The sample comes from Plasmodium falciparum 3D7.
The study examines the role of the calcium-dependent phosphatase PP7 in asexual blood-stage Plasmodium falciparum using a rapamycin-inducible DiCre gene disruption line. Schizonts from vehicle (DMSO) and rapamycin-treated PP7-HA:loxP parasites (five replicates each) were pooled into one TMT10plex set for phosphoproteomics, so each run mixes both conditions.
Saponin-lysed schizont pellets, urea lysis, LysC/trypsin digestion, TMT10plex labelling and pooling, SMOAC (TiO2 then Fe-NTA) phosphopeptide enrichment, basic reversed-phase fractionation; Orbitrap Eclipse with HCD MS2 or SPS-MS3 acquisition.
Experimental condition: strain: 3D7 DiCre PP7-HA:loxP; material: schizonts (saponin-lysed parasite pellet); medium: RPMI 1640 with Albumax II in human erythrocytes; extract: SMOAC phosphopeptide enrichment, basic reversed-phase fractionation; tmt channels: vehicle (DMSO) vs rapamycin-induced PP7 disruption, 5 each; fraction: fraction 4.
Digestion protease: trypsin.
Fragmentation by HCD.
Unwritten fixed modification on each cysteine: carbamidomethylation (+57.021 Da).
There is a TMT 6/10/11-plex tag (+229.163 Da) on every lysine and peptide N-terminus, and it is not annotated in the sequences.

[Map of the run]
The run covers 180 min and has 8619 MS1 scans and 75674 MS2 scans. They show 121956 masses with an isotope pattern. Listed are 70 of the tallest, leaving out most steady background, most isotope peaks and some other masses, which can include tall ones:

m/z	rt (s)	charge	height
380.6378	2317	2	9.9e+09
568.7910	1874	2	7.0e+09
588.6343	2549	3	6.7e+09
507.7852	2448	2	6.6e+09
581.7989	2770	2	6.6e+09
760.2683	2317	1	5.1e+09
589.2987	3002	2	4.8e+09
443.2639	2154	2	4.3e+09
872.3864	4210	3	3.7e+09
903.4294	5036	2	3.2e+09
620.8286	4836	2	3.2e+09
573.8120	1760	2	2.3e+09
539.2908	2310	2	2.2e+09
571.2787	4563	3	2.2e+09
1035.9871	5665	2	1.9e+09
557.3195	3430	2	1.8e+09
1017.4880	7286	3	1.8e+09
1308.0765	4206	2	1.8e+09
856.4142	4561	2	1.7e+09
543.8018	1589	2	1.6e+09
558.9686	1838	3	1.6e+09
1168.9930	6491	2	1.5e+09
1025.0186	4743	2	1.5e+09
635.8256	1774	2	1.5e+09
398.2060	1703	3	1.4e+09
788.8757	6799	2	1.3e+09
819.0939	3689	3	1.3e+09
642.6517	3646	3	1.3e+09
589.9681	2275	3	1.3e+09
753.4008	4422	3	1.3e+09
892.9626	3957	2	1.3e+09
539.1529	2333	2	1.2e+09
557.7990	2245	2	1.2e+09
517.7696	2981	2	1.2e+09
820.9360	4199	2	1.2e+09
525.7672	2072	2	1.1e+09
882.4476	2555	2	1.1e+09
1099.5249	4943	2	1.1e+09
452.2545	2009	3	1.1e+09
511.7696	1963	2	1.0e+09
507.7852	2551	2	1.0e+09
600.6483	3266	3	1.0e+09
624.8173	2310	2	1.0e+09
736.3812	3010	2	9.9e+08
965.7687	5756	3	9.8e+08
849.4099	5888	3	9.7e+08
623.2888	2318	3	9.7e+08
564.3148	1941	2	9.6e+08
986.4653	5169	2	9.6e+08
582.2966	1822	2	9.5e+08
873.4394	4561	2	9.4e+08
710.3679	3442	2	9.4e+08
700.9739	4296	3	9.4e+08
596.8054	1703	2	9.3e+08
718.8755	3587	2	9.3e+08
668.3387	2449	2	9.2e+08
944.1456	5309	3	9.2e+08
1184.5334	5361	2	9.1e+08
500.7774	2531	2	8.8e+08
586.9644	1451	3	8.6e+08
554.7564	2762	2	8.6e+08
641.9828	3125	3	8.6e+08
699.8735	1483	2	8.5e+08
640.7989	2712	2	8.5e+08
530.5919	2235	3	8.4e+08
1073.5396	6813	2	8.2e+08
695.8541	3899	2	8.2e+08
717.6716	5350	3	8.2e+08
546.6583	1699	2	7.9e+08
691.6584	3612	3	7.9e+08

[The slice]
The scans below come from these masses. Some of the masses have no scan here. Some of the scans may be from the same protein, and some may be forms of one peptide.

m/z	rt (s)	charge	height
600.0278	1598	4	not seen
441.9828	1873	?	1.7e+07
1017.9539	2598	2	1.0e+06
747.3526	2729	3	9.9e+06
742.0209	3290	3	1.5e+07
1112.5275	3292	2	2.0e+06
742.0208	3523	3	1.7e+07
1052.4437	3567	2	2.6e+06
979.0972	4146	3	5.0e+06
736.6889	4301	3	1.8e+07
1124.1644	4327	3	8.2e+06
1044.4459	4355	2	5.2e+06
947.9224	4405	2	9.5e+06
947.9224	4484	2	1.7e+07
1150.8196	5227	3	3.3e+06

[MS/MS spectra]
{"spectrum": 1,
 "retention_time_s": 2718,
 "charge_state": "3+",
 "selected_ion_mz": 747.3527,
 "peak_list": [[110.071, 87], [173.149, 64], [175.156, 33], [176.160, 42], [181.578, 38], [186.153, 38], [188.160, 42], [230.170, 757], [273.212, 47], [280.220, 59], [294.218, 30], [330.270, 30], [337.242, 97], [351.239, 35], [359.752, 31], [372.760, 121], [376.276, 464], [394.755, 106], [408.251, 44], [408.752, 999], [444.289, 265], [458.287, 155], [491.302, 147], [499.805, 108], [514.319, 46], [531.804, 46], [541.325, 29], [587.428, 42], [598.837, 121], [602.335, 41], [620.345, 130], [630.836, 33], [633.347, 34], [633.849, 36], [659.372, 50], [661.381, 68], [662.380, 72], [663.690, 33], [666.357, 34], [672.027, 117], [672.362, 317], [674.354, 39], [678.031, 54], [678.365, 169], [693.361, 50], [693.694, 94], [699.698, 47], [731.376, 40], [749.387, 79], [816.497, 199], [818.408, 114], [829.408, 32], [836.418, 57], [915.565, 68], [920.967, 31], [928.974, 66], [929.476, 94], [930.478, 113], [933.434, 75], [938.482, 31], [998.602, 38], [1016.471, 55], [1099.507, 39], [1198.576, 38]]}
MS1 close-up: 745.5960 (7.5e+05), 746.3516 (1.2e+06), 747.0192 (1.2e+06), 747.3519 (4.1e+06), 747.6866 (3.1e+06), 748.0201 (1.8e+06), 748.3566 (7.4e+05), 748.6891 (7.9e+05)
What each peak is:
* 376.276 = y(1) +K
* 491.302 = y(2) +D
* 620.345 = y(3) +E
* 749.387 = y(4) +E
* 587.428 = b(1) +K
* 294.218 = b(1)^2+
* 351.239 = b(2)^2+ +N
* 816.497 = b(3) +D
* 408.752 = b(3)^2+
* 915.565 = b(4) +V
* 458.287 = b(4)^2+
* 531.804 = b(5)^2+ +M[+15.9949]
* 602.335 = y(3)-H2O
* 731.376 = y(4)-H2O
* 818.408 = y(5)-H3PO4
* 933.434 = y(6)-H3PO4
* 998.602 = b(5)-CH4SO
* 230.170 = whole tag
Likeliest peptide: KNDVM[+15.9949]M[+15.9949]DS[+79.9663]EEDK
Confidence: 99%
Close rivals: -
From: Uncharacterized protein (PF3D7_1142300, Q8IHU2)

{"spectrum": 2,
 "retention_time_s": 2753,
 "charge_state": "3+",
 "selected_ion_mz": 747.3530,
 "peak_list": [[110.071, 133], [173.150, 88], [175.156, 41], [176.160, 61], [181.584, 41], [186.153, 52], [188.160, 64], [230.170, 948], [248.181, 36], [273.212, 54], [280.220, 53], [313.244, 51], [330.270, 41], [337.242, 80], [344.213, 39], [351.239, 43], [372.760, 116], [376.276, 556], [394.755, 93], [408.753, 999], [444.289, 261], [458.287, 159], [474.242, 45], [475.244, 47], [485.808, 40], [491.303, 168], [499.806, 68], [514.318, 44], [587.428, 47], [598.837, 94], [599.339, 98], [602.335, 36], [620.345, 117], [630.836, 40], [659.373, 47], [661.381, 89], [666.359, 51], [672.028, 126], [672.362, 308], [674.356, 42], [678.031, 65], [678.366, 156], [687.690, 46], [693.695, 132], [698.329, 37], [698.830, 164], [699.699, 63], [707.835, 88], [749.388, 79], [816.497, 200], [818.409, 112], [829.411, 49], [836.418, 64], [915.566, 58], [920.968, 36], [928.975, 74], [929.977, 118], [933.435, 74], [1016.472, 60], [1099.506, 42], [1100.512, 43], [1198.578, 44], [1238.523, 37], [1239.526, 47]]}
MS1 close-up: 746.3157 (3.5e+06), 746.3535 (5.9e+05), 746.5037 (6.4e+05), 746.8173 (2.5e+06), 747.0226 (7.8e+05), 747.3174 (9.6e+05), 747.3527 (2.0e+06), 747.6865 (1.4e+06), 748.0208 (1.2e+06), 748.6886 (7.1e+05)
Same precursor as scan 1. Shared peaks include that scan's b(3), b(3)^2+, b(4), b(4)^2+, y(1), y(2), y(3) and y(4).
What each peak is:
* 376.276 = y(1) +K
* 491.303 = y(2) +D
* 620.345 = y(3) +E
* 749.388 = y(4) +E
* 587.428 = b(1) +K
* 351.239 = b(2)^2+ +N
* 816.497 = b(3) +D
* 408.753 = b(3)^2+
* 915.566 = b(4) +V
* 458.287 = b(4)^2+
* 602.335 = y(3)-H2O
* 818.409 = y(5)-H3PO4
* 933.435 = y(6)-H3PO4
* 230.170 = whole tag
Likeliest peptide: KNDVM[+15.9949]M[+15.9949]DS[+79.9663]EEDK
Confidence: 99%
Close rivals: -
From: Uncharacterized protein (PF3D7_1142300, Q8IHU2)

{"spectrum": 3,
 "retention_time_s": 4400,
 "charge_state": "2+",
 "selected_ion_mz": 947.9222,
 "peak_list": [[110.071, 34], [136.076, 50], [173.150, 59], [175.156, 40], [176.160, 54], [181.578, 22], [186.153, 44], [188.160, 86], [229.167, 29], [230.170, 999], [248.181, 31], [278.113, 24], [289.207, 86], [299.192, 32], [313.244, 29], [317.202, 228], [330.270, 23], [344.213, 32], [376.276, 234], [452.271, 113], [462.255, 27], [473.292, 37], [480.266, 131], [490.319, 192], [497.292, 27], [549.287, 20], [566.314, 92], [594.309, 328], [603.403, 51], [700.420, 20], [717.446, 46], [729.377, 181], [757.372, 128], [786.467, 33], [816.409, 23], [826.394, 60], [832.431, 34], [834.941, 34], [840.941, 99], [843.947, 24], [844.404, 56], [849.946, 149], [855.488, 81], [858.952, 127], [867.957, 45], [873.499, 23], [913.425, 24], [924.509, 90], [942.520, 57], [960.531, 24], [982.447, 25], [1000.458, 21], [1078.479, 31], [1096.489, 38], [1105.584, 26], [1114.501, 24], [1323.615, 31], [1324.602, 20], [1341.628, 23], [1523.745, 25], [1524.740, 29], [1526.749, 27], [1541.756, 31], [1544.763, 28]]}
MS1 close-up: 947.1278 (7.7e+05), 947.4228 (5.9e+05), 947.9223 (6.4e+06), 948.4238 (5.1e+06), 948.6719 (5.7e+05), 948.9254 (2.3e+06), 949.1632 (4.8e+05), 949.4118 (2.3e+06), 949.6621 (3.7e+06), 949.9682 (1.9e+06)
What each peak is:
* 376.276 = y(1) +K
* 490.319 = y(2) +N
* 603.403 = y(3) +I
* 717.446 = y(4) +N
* 317.202 = b(1) +S
* 480.266 = b(2) +Y
* 594.309 = b(3) +N
* 757.372 = b(4) +Y
* 473.292 = y(2)-NH3
* 700.420 = y(4)-NH3
* 786.467 = y(5)-H3PO4
* 873.499 = y(6)-H3PO4
* 462.255 = b(2)-H2O
* 826.394 = b(5)-H3PO4
* 913.425 = b(6)-H3PO4
* 289.207 = a(1)
* 452.271 = a(2)
* 566.314 = a(3)
* 729.377 = a(4)
* 136.076 = imm. Y
* 230.170 = whole tag
Likeliest peptide: SYNYS[+79.9663]SS[+79.9663]NINK
Confidence: 65%
Close rivals: SYNYSS[+79.9663]S[+79.9663]NINK [35%]
From: Uncharacterized protein (PF3D7_1142300, Q8IHU2)

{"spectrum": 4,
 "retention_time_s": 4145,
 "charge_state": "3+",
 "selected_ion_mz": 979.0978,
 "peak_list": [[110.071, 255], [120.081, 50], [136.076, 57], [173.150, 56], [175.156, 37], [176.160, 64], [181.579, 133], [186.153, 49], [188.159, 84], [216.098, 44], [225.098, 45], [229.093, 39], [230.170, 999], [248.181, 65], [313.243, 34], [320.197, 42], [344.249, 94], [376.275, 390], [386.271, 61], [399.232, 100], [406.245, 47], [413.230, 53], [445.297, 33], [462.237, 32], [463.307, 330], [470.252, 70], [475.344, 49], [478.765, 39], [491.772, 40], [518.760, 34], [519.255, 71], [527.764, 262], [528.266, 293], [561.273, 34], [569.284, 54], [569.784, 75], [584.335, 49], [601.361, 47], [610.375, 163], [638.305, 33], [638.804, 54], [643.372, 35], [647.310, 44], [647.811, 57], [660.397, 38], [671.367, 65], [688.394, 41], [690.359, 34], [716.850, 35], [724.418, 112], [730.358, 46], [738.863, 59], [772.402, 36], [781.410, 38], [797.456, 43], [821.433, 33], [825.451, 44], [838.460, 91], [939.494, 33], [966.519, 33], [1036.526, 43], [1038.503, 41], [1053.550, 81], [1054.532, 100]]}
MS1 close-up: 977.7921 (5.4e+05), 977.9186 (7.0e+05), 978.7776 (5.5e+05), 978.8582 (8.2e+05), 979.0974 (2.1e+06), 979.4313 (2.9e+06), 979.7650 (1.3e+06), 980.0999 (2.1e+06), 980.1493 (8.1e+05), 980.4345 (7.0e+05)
What each peak is:
* 376.275 = y(1) +K
* 463.307 = y(2) +S
* 610.375 = y(3) +F
* 724.418 = y(4) +N
* 838.460 = y(5) +N
* 966.519 = y(6) +Q
* 1053.550 = y(7) +S
* 386.271 = b(1) +R
* 601.361 = b(3) +TN
* 688.394 = b(4) +S
* 825.451 = b(5) +H
* 413.230 = b(5)^2+
* 939.494 = b(6) +N
* 470.252 = b(6)^2+
* 527.764 = b(7)^2+ +D
* 445.297 = y(2)-H2O
* 821.433 = y(5)-NH3
* 584.335 = b(3)-NH3
* 671.367 = b(4)-NH3
* 518.760 = b(7)-H2O^2+
* 519.255 = b(7)-NH3^2+
* 569.284 = b(8)-H3PO4^2+
* 660.397 = a(4)
* 797.456 = a(5)
* 216.098 = internal TN
* 225.098 = internal SH
* 229.093 = internal NN
* 110.071 = imm. H
* 120.081 = imm. F
* 230.170 = whole tag
* 528.266 = b(7)^2+ isotope
* 569.784 = b(8)-H3PO4^2+ isotope
Likeliest peptide: RTNSHNDT[+79.9663]S[+79.9663]S[+79.9663]LSISQNNFSK
Confidence: 35%
Close rivals: RTNSHNDT[+79.9663]S[+79.9663]SLS[+79.9663]ISQNNFSK [30%]; RTNSHNDT[+79.9663]SS[+79.9663]LS[+79.9663]ISQNNFSK [25%]
From: Uncharacterized protein (PF3D7_1142300, Q8IHU2)

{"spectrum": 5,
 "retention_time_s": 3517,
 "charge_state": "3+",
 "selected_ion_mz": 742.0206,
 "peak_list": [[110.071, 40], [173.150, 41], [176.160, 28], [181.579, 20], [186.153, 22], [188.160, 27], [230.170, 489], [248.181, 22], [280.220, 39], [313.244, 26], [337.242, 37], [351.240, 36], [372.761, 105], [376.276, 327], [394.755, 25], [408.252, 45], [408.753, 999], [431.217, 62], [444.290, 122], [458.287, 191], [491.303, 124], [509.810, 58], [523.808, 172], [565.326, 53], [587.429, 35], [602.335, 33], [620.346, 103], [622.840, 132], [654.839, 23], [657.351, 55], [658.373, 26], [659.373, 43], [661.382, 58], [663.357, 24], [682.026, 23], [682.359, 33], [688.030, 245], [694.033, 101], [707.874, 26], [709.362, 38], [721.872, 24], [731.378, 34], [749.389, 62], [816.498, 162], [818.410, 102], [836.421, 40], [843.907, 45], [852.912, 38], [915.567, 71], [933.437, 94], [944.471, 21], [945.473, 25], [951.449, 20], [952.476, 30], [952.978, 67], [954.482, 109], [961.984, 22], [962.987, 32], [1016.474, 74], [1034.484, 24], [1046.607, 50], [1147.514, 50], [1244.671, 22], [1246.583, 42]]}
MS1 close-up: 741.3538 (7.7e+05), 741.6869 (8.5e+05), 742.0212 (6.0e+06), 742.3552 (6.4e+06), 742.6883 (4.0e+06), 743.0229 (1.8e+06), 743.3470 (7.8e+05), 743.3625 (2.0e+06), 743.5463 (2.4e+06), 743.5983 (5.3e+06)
Compared with scan 1, this peptide measures about 16.00 Da lighter. Recurring here: scan 1's b(3), b(3)^2+, b(4), b(4)^2+, y(1), y(2), y(3) and y(4). Shifted by that mass, divided by the ion's charge: that scan's b(5)^2+ to 523.808.
What each peak is:
* 376.276 = y(1) +K
* 491.303 = y(2) +D
* 620.346 = y(3) +E
* 749.389 = y(4) +E
* 587.429 = b(1) +K
* 351.240 = b(2)^2+ +N
* 816.498 = b(3) +D
* 408.753 = b(3)^2+
* 915.567 = b(4) +V
* 458.287 = b(4)^2+
* 1046.607 = b(5) +M
* 523.808 = b(5)^2+
* 654.839 = b(7)^2+ +M[+15.9949]D
* 602.335 = y(3)-H2O
* 731.378 = y(4)-H2O
* 818.410 = y(5)-H3PO4
* 933.437 = y(6)-H3PO4
* 1244.671 = b(7)-CH4SO
* 709.362 = parent-H3PO4^3+
* 230.170 = whole tag
Likeliest peptide: KNDVMM[+15.9949]DS[+79.9663]EEDK
Confidence: 99%
Close rivals: -
From: Uncharacterized protein (PF3D7_1142300, Q8IHU2)

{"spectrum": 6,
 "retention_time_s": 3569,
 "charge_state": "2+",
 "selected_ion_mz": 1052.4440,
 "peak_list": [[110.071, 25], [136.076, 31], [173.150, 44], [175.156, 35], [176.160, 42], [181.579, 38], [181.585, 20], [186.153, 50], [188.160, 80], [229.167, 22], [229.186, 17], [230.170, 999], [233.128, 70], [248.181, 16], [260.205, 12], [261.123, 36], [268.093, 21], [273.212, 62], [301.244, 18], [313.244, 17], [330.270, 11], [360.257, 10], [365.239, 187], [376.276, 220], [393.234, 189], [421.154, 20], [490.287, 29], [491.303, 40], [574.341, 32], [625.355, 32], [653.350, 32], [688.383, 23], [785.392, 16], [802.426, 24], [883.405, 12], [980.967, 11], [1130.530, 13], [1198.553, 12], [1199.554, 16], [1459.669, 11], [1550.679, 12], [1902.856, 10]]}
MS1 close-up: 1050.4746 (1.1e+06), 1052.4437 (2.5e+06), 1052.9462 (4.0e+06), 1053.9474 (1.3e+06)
What each peak is:
* 376.276 = y(1) +K
* 491.303 = y(2) +D
* 393.234 = b(1) +Y
* 490.287 = b(2) +P
* 653.350 = b(3) +Y
* 574.341 = y(3)-CH4SO
* 688.383 = y(4)-CH4SO
* 802.426 = y(5)-CH4SO
* 365.239 = a(1)
* 625.355 = a(3)
* 421.154 = internal PYC
* 136.076 = imm. Y
* 230.170 = whole tag
Likeliest peptide: YPYCS[+79.9663]EENNM[+15.9949]DK
Confidence: 85%
Close rivals: -
From: Uncharacterized protein (PF3D7_1142300, Q8IHU2)

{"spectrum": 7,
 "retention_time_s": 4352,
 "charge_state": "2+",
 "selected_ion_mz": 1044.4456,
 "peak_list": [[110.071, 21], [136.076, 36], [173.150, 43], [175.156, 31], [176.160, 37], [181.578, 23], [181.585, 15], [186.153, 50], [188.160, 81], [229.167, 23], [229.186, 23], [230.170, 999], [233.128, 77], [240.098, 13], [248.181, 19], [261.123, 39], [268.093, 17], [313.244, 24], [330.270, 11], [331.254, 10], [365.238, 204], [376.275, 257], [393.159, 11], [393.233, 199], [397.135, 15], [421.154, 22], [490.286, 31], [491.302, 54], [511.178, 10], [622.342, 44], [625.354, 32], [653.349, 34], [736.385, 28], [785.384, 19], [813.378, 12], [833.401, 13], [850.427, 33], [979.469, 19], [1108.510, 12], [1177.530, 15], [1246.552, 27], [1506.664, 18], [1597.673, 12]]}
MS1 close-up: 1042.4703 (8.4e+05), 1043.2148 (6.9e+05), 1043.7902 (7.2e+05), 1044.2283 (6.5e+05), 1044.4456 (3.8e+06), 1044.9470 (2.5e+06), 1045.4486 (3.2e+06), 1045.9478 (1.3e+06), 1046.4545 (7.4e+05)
Relative to scan 6, this peptide measures about 16.00 Da lighter. Recurring here: that scan's b(1), b(2), b(3), y(1) and y(2).
What each peak is:
* 376.275 = y(1) +K
* 491.302 = y(2) +D
* 622.342 = y(3) +M
* 736.385 = y(4) +N
* 850.427 = y(5) +N
* 979.469 = y(6) +E
* 1108.510 = y(7) +E
* 393.233 = b(1) +Y
* 490.286 = b(2) +P
* 653.349 = b(3) +Y
* 813.378 = b(4) +C
* 833.401 = y(5)-NH3
* 1177.530 = y(8)-H3PO4
* 1597.673 = y(11)-H3PO4
* 365.238 = a(1)
* 625.354 = a(3)
* 785.384 = a(4)
* 421.154 = internal PYC
* 136.076 = imm. Y
* 230.170 = whole tag
Likeliest peptide: YPYCS[+79.9663]EENNMDK
Confidence: 99%
Close rivals: -
From: Uncharacterized protein (PF3D7_1142300, Q8IHU2)

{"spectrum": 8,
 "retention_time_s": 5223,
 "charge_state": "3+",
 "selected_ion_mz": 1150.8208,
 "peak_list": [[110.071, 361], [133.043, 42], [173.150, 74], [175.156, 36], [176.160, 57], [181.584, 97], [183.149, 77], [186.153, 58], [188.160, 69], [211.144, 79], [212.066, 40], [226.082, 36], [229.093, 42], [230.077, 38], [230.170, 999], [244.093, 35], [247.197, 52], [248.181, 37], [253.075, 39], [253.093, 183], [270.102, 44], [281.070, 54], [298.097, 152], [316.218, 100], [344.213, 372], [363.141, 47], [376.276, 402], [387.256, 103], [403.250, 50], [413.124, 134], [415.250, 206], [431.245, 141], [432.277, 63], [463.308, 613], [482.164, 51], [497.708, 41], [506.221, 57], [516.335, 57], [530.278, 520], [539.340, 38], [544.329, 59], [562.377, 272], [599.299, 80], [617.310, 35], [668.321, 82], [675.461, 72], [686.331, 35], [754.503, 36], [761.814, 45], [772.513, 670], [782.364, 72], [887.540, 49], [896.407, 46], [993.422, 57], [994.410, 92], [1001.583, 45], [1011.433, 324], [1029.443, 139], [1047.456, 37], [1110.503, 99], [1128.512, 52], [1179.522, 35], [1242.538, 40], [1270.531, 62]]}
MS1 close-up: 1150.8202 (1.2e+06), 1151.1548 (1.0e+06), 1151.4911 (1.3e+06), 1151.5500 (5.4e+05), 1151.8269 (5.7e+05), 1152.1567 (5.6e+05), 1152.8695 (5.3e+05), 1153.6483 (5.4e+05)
What each peak is:
* 376.276 = y(1) +K
* 463.308 = y(2) +S
* 562.377 = y(3) +V
* 675.461 = y(4) +L
* 772.513 = y(5) +P
* 887.540 = y(6) +D
* 1001.583 = y(7) +N
* 344.213 = b(1) +N
* 415.250 = b(2) +A
* 530.278 = b(3) +D
* 754.503 = y(5)-H2O
* 599.299 = b(4)-H3PO4
* 316.218 = a(1)
* 387.256 = a(2)
* 183.149 = internal PL-CO
* 211.144 = internal PL
* 229.093 = internal NN
* 230.077 = internal ND
* 244.093 = internal DQ
* 253.093 = internal HD
* 270.102 = internal CH-CO
* 298.097 = internal CH
* 413.124 = internal CHD
* 110.071 = imm. H
* 133.043 = imm. C(cam)
* 230.170 = whole tag
Likeliest peptide: NADS[+79.9663]S[+79.9663]NNDVCHDQNNNNFNDPLVSK
Confidence: 90%
Close rivals: -
From: Uncharacterized protein (PF3D7_1142300, Q8IHU2)

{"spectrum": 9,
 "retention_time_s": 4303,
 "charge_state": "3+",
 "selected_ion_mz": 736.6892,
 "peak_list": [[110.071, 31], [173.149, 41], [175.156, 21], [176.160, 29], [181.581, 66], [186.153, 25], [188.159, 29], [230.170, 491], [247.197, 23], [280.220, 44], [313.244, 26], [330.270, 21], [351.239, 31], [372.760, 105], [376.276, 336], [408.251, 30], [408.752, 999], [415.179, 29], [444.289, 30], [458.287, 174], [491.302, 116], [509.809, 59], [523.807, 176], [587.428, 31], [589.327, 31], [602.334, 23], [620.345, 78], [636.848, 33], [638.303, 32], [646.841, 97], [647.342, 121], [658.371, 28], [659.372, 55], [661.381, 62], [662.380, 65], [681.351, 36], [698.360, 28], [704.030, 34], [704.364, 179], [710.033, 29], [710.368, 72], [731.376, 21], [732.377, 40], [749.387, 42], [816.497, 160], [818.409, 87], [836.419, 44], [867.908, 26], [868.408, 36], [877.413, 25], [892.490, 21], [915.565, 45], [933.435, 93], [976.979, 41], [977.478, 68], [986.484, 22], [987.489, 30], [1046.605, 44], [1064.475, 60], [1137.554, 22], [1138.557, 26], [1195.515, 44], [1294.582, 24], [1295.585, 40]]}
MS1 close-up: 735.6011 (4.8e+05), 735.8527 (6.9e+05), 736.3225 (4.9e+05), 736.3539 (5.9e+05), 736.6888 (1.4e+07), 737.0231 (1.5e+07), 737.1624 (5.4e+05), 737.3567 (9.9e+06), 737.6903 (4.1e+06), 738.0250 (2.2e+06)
Relative to scan 5, the neutral mass is about 15.99 Da lighter. Recurring here: that scan's b(4), b(4)^2+, b(5), b(5)^2+, y(1), y(2), y(3) and y(4). Shifted by that mass, divided by the ion's charge: that scan's b(7)^2+ to 646.841.
What each peak is:
* 376.276 = y(1) +K
* 491.302 = y(2) +D
* 620.345 = y(3) +E
* 749.387 = y(4) +E
* 587.428 = b(1) +K
* 351.239 = b(2)^2+ +N
* 816.497 = b(3) +D
* 408.752 = b(3)^2+
* 915.565 = b(4) +V
* 458.287 = b(4)^2+
* 1046.605 = b(5) +M
* 523.807 = b(5)^2+
* 589.327 = b(6)^2+ +M
* 646.841 = b(7)^2+ +D
* 602.334 = y(3)-H2O
* 731.376 = y(4)-H2O
* 818.409 = y(5)-H3PO4
* 933.435 = y(6)-H3PO4
* 1064.475 = y(7)-H3PO4
* 1195.515 = y(8)-H3PO4
* 1294.582 = y(9)-H3PO4
* 681.351 = b(8)-H3PO4^2+
* 867.908 = b(11)-H3PO4^2+
* 704.030 = parent-H3PO4^3+
* 230.170 = whole tag
* 647.342 = b(7)^2+ isotope
* 868.408 = b(11)-H3PO4^2+ isotope
Likeliest peptide: KNDVMMDS[+79.9663]EEDK
Confidence: 99%
Close rivals: -
From: Uncharacterized protein (PF3D7_1142300, Q8IHU2)

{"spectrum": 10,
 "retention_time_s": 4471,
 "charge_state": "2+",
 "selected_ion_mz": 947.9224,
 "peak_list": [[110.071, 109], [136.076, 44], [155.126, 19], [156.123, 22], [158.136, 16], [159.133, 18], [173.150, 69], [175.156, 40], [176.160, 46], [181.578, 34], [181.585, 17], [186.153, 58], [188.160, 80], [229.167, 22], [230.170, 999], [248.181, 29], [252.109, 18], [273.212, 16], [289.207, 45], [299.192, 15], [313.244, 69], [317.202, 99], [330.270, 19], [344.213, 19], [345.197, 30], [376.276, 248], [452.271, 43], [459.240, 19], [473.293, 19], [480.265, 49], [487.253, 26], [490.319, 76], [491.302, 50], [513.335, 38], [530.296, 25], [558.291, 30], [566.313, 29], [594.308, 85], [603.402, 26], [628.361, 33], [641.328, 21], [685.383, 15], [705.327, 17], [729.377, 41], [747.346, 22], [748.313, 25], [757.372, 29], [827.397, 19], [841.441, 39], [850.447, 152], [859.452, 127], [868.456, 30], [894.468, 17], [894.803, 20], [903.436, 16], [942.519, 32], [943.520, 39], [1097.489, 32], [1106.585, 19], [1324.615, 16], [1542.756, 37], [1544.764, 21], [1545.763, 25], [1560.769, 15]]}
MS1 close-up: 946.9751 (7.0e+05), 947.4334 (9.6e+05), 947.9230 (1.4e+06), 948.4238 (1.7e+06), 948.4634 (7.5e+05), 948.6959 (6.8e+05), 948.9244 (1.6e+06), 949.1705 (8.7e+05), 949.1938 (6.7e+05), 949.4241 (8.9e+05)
What each peak is:
* 376.276 = y(1) +K
* 490.319 = y(2) +N
* 603.402 = y(3) +I
* 317.202 = b(1) +S
* 480.265 = b(2) +Y
* 594.308 = b(3) +N
* 757.372 = b(4) +Y
* 473.293 = y(2)-NH3
* 289.207 = a(1)
* 452.271 = a(2)
* 566.313 = a(3)
* 729.377 = a(4)
* 136.076 = imm. Y
* 230.170 = whole tag
Likeliest peptide: SYNYS[+79.9663]S[+79.9663]SNINK
Confidence: 45%
Close rivals: SYNYS[+79.9663]SS[+79.9663]NINK [25%]; SYNYSS[+79.9663]S[+79.9663]NINK [25%]
From: Uncharacterized protein (PF3D7_1142300, Q8IHU2)

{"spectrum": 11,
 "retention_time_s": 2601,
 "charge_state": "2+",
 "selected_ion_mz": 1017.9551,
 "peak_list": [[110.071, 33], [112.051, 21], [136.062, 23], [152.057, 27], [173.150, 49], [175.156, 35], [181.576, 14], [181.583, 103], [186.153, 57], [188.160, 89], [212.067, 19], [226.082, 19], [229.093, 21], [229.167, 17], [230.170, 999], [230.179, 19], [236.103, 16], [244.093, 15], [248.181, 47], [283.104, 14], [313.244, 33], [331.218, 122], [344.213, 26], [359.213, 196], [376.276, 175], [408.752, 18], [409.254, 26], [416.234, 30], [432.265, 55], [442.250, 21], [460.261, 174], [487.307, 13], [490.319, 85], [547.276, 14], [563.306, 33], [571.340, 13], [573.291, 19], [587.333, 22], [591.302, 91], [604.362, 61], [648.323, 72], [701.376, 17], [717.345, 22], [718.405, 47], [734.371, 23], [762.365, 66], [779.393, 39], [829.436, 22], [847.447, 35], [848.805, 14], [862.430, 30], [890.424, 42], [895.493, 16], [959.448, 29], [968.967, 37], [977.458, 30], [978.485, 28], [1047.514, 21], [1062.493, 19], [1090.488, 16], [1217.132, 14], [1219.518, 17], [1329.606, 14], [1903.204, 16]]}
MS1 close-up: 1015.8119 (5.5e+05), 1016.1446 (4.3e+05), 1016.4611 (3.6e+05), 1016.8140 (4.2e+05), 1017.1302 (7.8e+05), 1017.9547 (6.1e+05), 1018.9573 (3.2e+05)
What each peak is:
* 376.276 = y(1) +K
* 490.319 = y(2) +N
* 604.362 = y(3) +N
* 718.405 = y(4) +N
* 847.447 = y(5) +E
* 978.485 = y(6) +M
* 359.213 = b(1) +E
* 460.261 = b(2) +T
* 591.302 = b(3) +M
* 648.323 = b(4) +G
* 762.365 = b(5) +N
* 890.424 = b(6) +Q
* 587.333 = y(3)-NH3
* 701.376 = y(4)-NH3
* 829.436 = y(5)-H2O
* 1047.514 = y(7)-H3PO4
* 442.250 = b(2)-H2O
* 573.291 = b(3)-H2O
* 959.448 = b(7)-H3PO4
* 1090.488 = b(8)-H3PO4
* 1219.518 = b(9)-H3PO4
* 331.218 = a(1)
* 432.265 = a(2)
* 563.306 = a(3)
* 734.371 = a(5)
* 862.430 = a(6)
* 968.967 = parent-H3PO4^2+
* 226.082 = internal EN-H2O
* 229.093 = internal NN
* 244.093 = internal EN
* 230.170 = whole tag
Likeliest peptide: ETMGNQS[+79.9663]MENNNK
Confidence: 99%
Close rivals: -
From: Uncharacterized protein (PF3D7_1142300, Q8IHU2)

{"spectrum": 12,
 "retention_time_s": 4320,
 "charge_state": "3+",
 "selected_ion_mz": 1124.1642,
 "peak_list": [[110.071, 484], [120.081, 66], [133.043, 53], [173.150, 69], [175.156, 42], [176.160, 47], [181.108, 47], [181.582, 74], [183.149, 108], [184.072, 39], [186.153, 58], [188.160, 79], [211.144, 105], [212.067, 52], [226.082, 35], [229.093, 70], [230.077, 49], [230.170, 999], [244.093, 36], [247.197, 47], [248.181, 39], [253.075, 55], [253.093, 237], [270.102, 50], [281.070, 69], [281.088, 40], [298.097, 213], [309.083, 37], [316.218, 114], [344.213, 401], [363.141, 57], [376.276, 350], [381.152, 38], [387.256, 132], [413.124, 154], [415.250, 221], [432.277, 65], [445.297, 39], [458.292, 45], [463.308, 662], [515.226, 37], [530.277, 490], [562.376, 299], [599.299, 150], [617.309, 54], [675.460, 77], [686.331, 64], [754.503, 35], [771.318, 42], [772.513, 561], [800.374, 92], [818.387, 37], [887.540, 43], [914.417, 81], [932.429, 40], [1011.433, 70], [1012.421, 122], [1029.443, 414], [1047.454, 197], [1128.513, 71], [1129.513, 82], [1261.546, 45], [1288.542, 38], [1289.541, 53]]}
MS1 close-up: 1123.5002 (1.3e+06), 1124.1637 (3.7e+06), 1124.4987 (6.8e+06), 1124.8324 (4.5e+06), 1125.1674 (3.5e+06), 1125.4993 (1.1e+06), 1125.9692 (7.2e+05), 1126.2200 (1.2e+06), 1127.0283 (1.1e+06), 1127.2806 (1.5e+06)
Relative to scan 8, this peptide measures about 79.97 Da lighter. Recurring here: scan 8's b(2), b(3), y(1), y(2), y(3), y(4), y(5) and y(6).
What each peak is:
* 376.276 = y(1) +K
* 463.308 = y(2) +S
* 562.376 = y(3) +V
* 675.460 = y(4) +L
* 772.513 = y(5) +P
* 887.540 = y(6) +D
* 344.213 = b(1) +N
* 415.250 = b(2) +A
* 530.277 = b(3) +D
* 617.309 = b(4) +S
* 445.297 = y(2)-H2O
* 754.503 = y(5)-H2O
* 599.299 = b(4)-H2O
* 686.331 = b(5)-H3PO4
* 800.374 = b(6)-H3PO4
* 914.417 = b(7)-H3PO4
* 1029.443 = b(8)-H3PO4
* 1128.513 = b(9)-H3PO4
* 1288.542 = b(10)-H3PO4
* 316.218 = a(1)
* 387.256 = a(2)
* 183.149 = internal PL-CO
* 211.144 = internal PL
* 229.093 = internal NN
* 230.077 = internal ND
* 244.093 = internal DQ
* 253.093 = internal HD
* 270.102 = internal CH-CO
* 298.097 = internal CH
* 381.152 = internal HDQ
* 413.124 = internal CHD
* 110.071 = imm. H
* 120.081 = imm. F
* 133.043 = imm. C(cam)
* 230.170 = whole tag
* 1129.513 = b(9)-H3PO4 isotope
* 1289.541 = b(10)-H3PO4 isotope
Likeliest peptide: NADSS[+79.9663]NNDVCHDQNNNNFNDPLVSK
Confidence: 90%
Close rivals: NADS[+79.9663]SNNDVCHDQNNNNFNDPLVSK [5%]
From: Uncharacterized protein (PF3D7_1142300, Q8IHU2)

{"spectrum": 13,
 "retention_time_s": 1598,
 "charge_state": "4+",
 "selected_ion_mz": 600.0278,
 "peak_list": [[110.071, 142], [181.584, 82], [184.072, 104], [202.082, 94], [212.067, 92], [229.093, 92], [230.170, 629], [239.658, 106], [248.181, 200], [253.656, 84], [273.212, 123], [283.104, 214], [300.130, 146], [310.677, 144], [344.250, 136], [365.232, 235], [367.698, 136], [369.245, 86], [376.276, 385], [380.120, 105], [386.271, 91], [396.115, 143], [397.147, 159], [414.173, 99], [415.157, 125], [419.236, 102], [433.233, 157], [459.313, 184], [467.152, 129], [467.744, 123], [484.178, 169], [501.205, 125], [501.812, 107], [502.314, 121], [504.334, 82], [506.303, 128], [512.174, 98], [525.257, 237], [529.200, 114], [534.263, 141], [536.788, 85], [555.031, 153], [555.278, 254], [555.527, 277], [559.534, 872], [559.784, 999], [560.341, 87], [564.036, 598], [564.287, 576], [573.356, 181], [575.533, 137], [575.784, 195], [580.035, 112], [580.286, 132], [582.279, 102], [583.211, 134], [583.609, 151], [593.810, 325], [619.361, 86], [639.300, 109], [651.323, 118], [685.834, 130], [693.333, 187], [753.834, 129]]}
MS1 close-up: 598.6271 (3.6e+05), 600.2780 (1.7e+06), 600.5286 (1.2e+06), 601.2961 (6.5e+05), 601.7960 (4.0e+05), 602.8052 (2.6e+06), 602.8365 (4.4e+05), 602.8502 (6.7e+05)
What each peak is:
* 376.276 = y(1) +K
* 386.271 = b(1) +R
* 433.233 = b(5)^2+
* 459.313 = y(2)-CH4SO
* 573.356 = y(3)-CH4SO
* 559.784 = y(7)-H2O^2+
* 506.303 = b(2)-NH3
* 253.656 = b(2)-NH3^2+
* 619.361 = b(3)-H2O
* 310.677 = b(3)-NH3^2+
* 367.698 = b(4)-NH3^2+
* 467.744 = b(6)-H3PO4^2+
* 525.257 = b(7)-H3PO4^2+
* 582.279 = b(8)-H3PO4^2+
* 639.300 = b(9)-H3PO4^2+
* 753.834 = b(11)-H3PO4^2+
* 575.533 = parent-H3PO4^4+
* 110.071 = imm. H
* 230.170 = whole tag
* 575.784 = parent-H3PO4^4+ isotope
Likeliest peptide: RHNNNS[+79.9663]DNNNDRNM[+15.9949]K
Confidence: 99%
Close rivals: -
From: Uncharacterized protein (PF3D7_1142300, Q8IHU2)

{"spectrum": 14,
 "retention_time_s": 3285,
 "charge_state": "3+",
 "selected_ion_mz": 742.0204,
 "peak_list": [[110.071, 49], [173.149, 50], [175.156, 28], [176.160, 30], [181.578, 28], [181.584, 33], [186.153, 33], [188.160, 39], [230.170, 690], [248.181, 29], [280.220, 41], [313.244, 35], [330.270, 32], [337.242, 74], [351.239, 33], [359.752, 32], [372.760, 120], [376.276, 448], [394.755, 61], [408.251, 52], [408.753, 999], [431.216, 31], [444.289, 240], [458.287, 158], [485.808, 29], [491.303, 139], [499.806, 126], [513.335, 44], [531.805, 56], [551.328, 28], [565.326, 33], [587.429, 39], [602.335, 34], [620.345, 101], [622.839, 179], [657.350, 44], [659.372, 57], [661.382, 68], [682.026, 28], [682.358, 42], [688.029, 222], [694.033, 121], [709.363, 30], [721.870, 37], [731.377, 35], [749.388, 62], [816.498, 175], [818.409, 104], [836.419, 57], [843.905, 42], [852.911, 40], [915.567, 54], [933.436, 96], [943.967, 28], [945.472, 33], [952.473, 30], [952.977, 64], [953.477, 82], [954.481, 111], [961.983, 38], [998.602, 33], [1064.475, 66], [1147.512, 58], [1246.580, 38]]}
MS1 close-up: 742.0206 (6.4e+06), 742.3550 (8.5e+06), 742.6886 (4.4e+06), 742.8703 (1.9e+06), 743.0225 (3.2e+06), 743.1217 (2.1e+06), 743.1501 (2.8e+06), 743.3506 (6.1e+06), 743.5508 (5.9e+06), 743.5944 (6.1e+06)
The same precursor as scan 5, but 4 min earlier. A modification may sit on another residue here, which would move the fragments between the two sites. Shared peaks include that scan's b(3), b(3)^2+, b(4), b(4)^2+, y(1), y(2), y(3) and y(4).
What each peak is:
* 376.276 = y(1) +K
* 491.303 = y(2) +D
* 620.345 = y(3) +E
* 749.388 = y(4) +E
* 587.429 = b(1) +K
* 351.239 = b(2)^2+ +N
* 816.498 = b(3) +D
* 408.753 = b(3)^2+
* 915.567 = b(4) +V
* 458.287 = b(4)^2+
* 531.805 = b(5)^2+ +M[+15.9949]
* 602.335 = y(3)-H2O
* 731.377 = y(4)-H2O
* 818.409 = y(5)-H3PO4
* 933.436 = y(6)-H3PO4
* 1064.475 = y(7)-H3PO4
* 998.602 = b(5)-CH4SO
* 709.363 = parent-H3PO4^3+
* 230.170 = whole tag
Likeliest peptide: KNDVM[+15.9949]MDS[+79.9663]EEDK
Confidence: 99%
Close rivals: -
From: Uncharacterized protein (PF3D7_1142300, Q8IHU2)

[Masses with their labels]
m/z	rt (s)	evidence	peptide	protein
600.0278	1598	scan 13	RHNNNS[+79.9663]DNNNDRNM[+15.9949]K	Uncharacterized protein (Q8IHU2)
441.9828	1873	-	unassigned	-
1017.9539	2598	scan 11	ETMGNQS[+79.9663]MENNNK	Uncharacterized protein (Q8IHU2)
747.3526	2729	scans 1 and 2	KNDVM[+15.9949]M[+15.9949]DS[+79.9663]EEDK	Uncharacterized protein (Q8IHU2)
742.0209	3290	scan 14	KNDVM[+15.9949]MDS[+79.9663]EEDK	Uncharacterized protein (Q8IHU2)
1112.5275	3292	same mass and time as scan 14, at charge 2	KNDVM[+15.9949]MDS[+79.9663]EEDK	Uncharacterized protein (Q8IHU2)
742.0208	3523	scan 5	KNDVMM[+15.9949]DS[+79.9663]EEDK	Uncharacterized protein (Q8IHU2)
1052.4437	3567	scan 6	YPYCS[+79.9663]EENNM[+15.9949]DK	Uncharacterized protein (Q8IHU2)
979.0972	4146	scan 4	RTNSHNDT[+79.9663]S[+79.9663]S[+79.9663]LSISQNNFSK (site uncertain)	Uncharacterized protein (Q8IHU2)
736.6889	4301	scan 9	KNDVMMDS[+79.9663]EEDK	Uncharacterized protein (Q8IHU2)
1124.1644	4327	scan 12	NADSS[+79.9663]NNDVCHDQNNNNFNDPLVSK (site uncertain)	Uncharacterized protein (Q8IHU2)
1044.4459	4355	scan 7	YPYCS[+79.9663]EENNMDK	Uncharacterized protein (Q8IHU2)
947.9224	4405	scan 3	SYNYS[+79.9663]SS[+79.9663]NINK (site uncertain)	Uncharacterized protein (Q8IHU2)
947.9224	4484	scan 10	SYNYS[+79.9663]S[+79.9663]SNINK (site uncertain)	Uncharacterized protein (Q8IHU2)
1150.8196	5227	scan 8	NADS[+79.9663]S[+79.9663]NNDVCHDQNNNNFNDPLVSK	Uncharacterized protein (Q8IHU2)

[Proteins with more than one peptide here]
- Scans 1, 2, 3, 4, 5, 6, 7, 8, 9, 10, 11, 12, 13 and 14: 7 peptides of Uncharacterized protein (PF3D7_1142300, Q8IHU2). These scans cover residues 107-131, 193-212, 249-274, 762-773, 839-850 and 910-922 of its 1828 residues.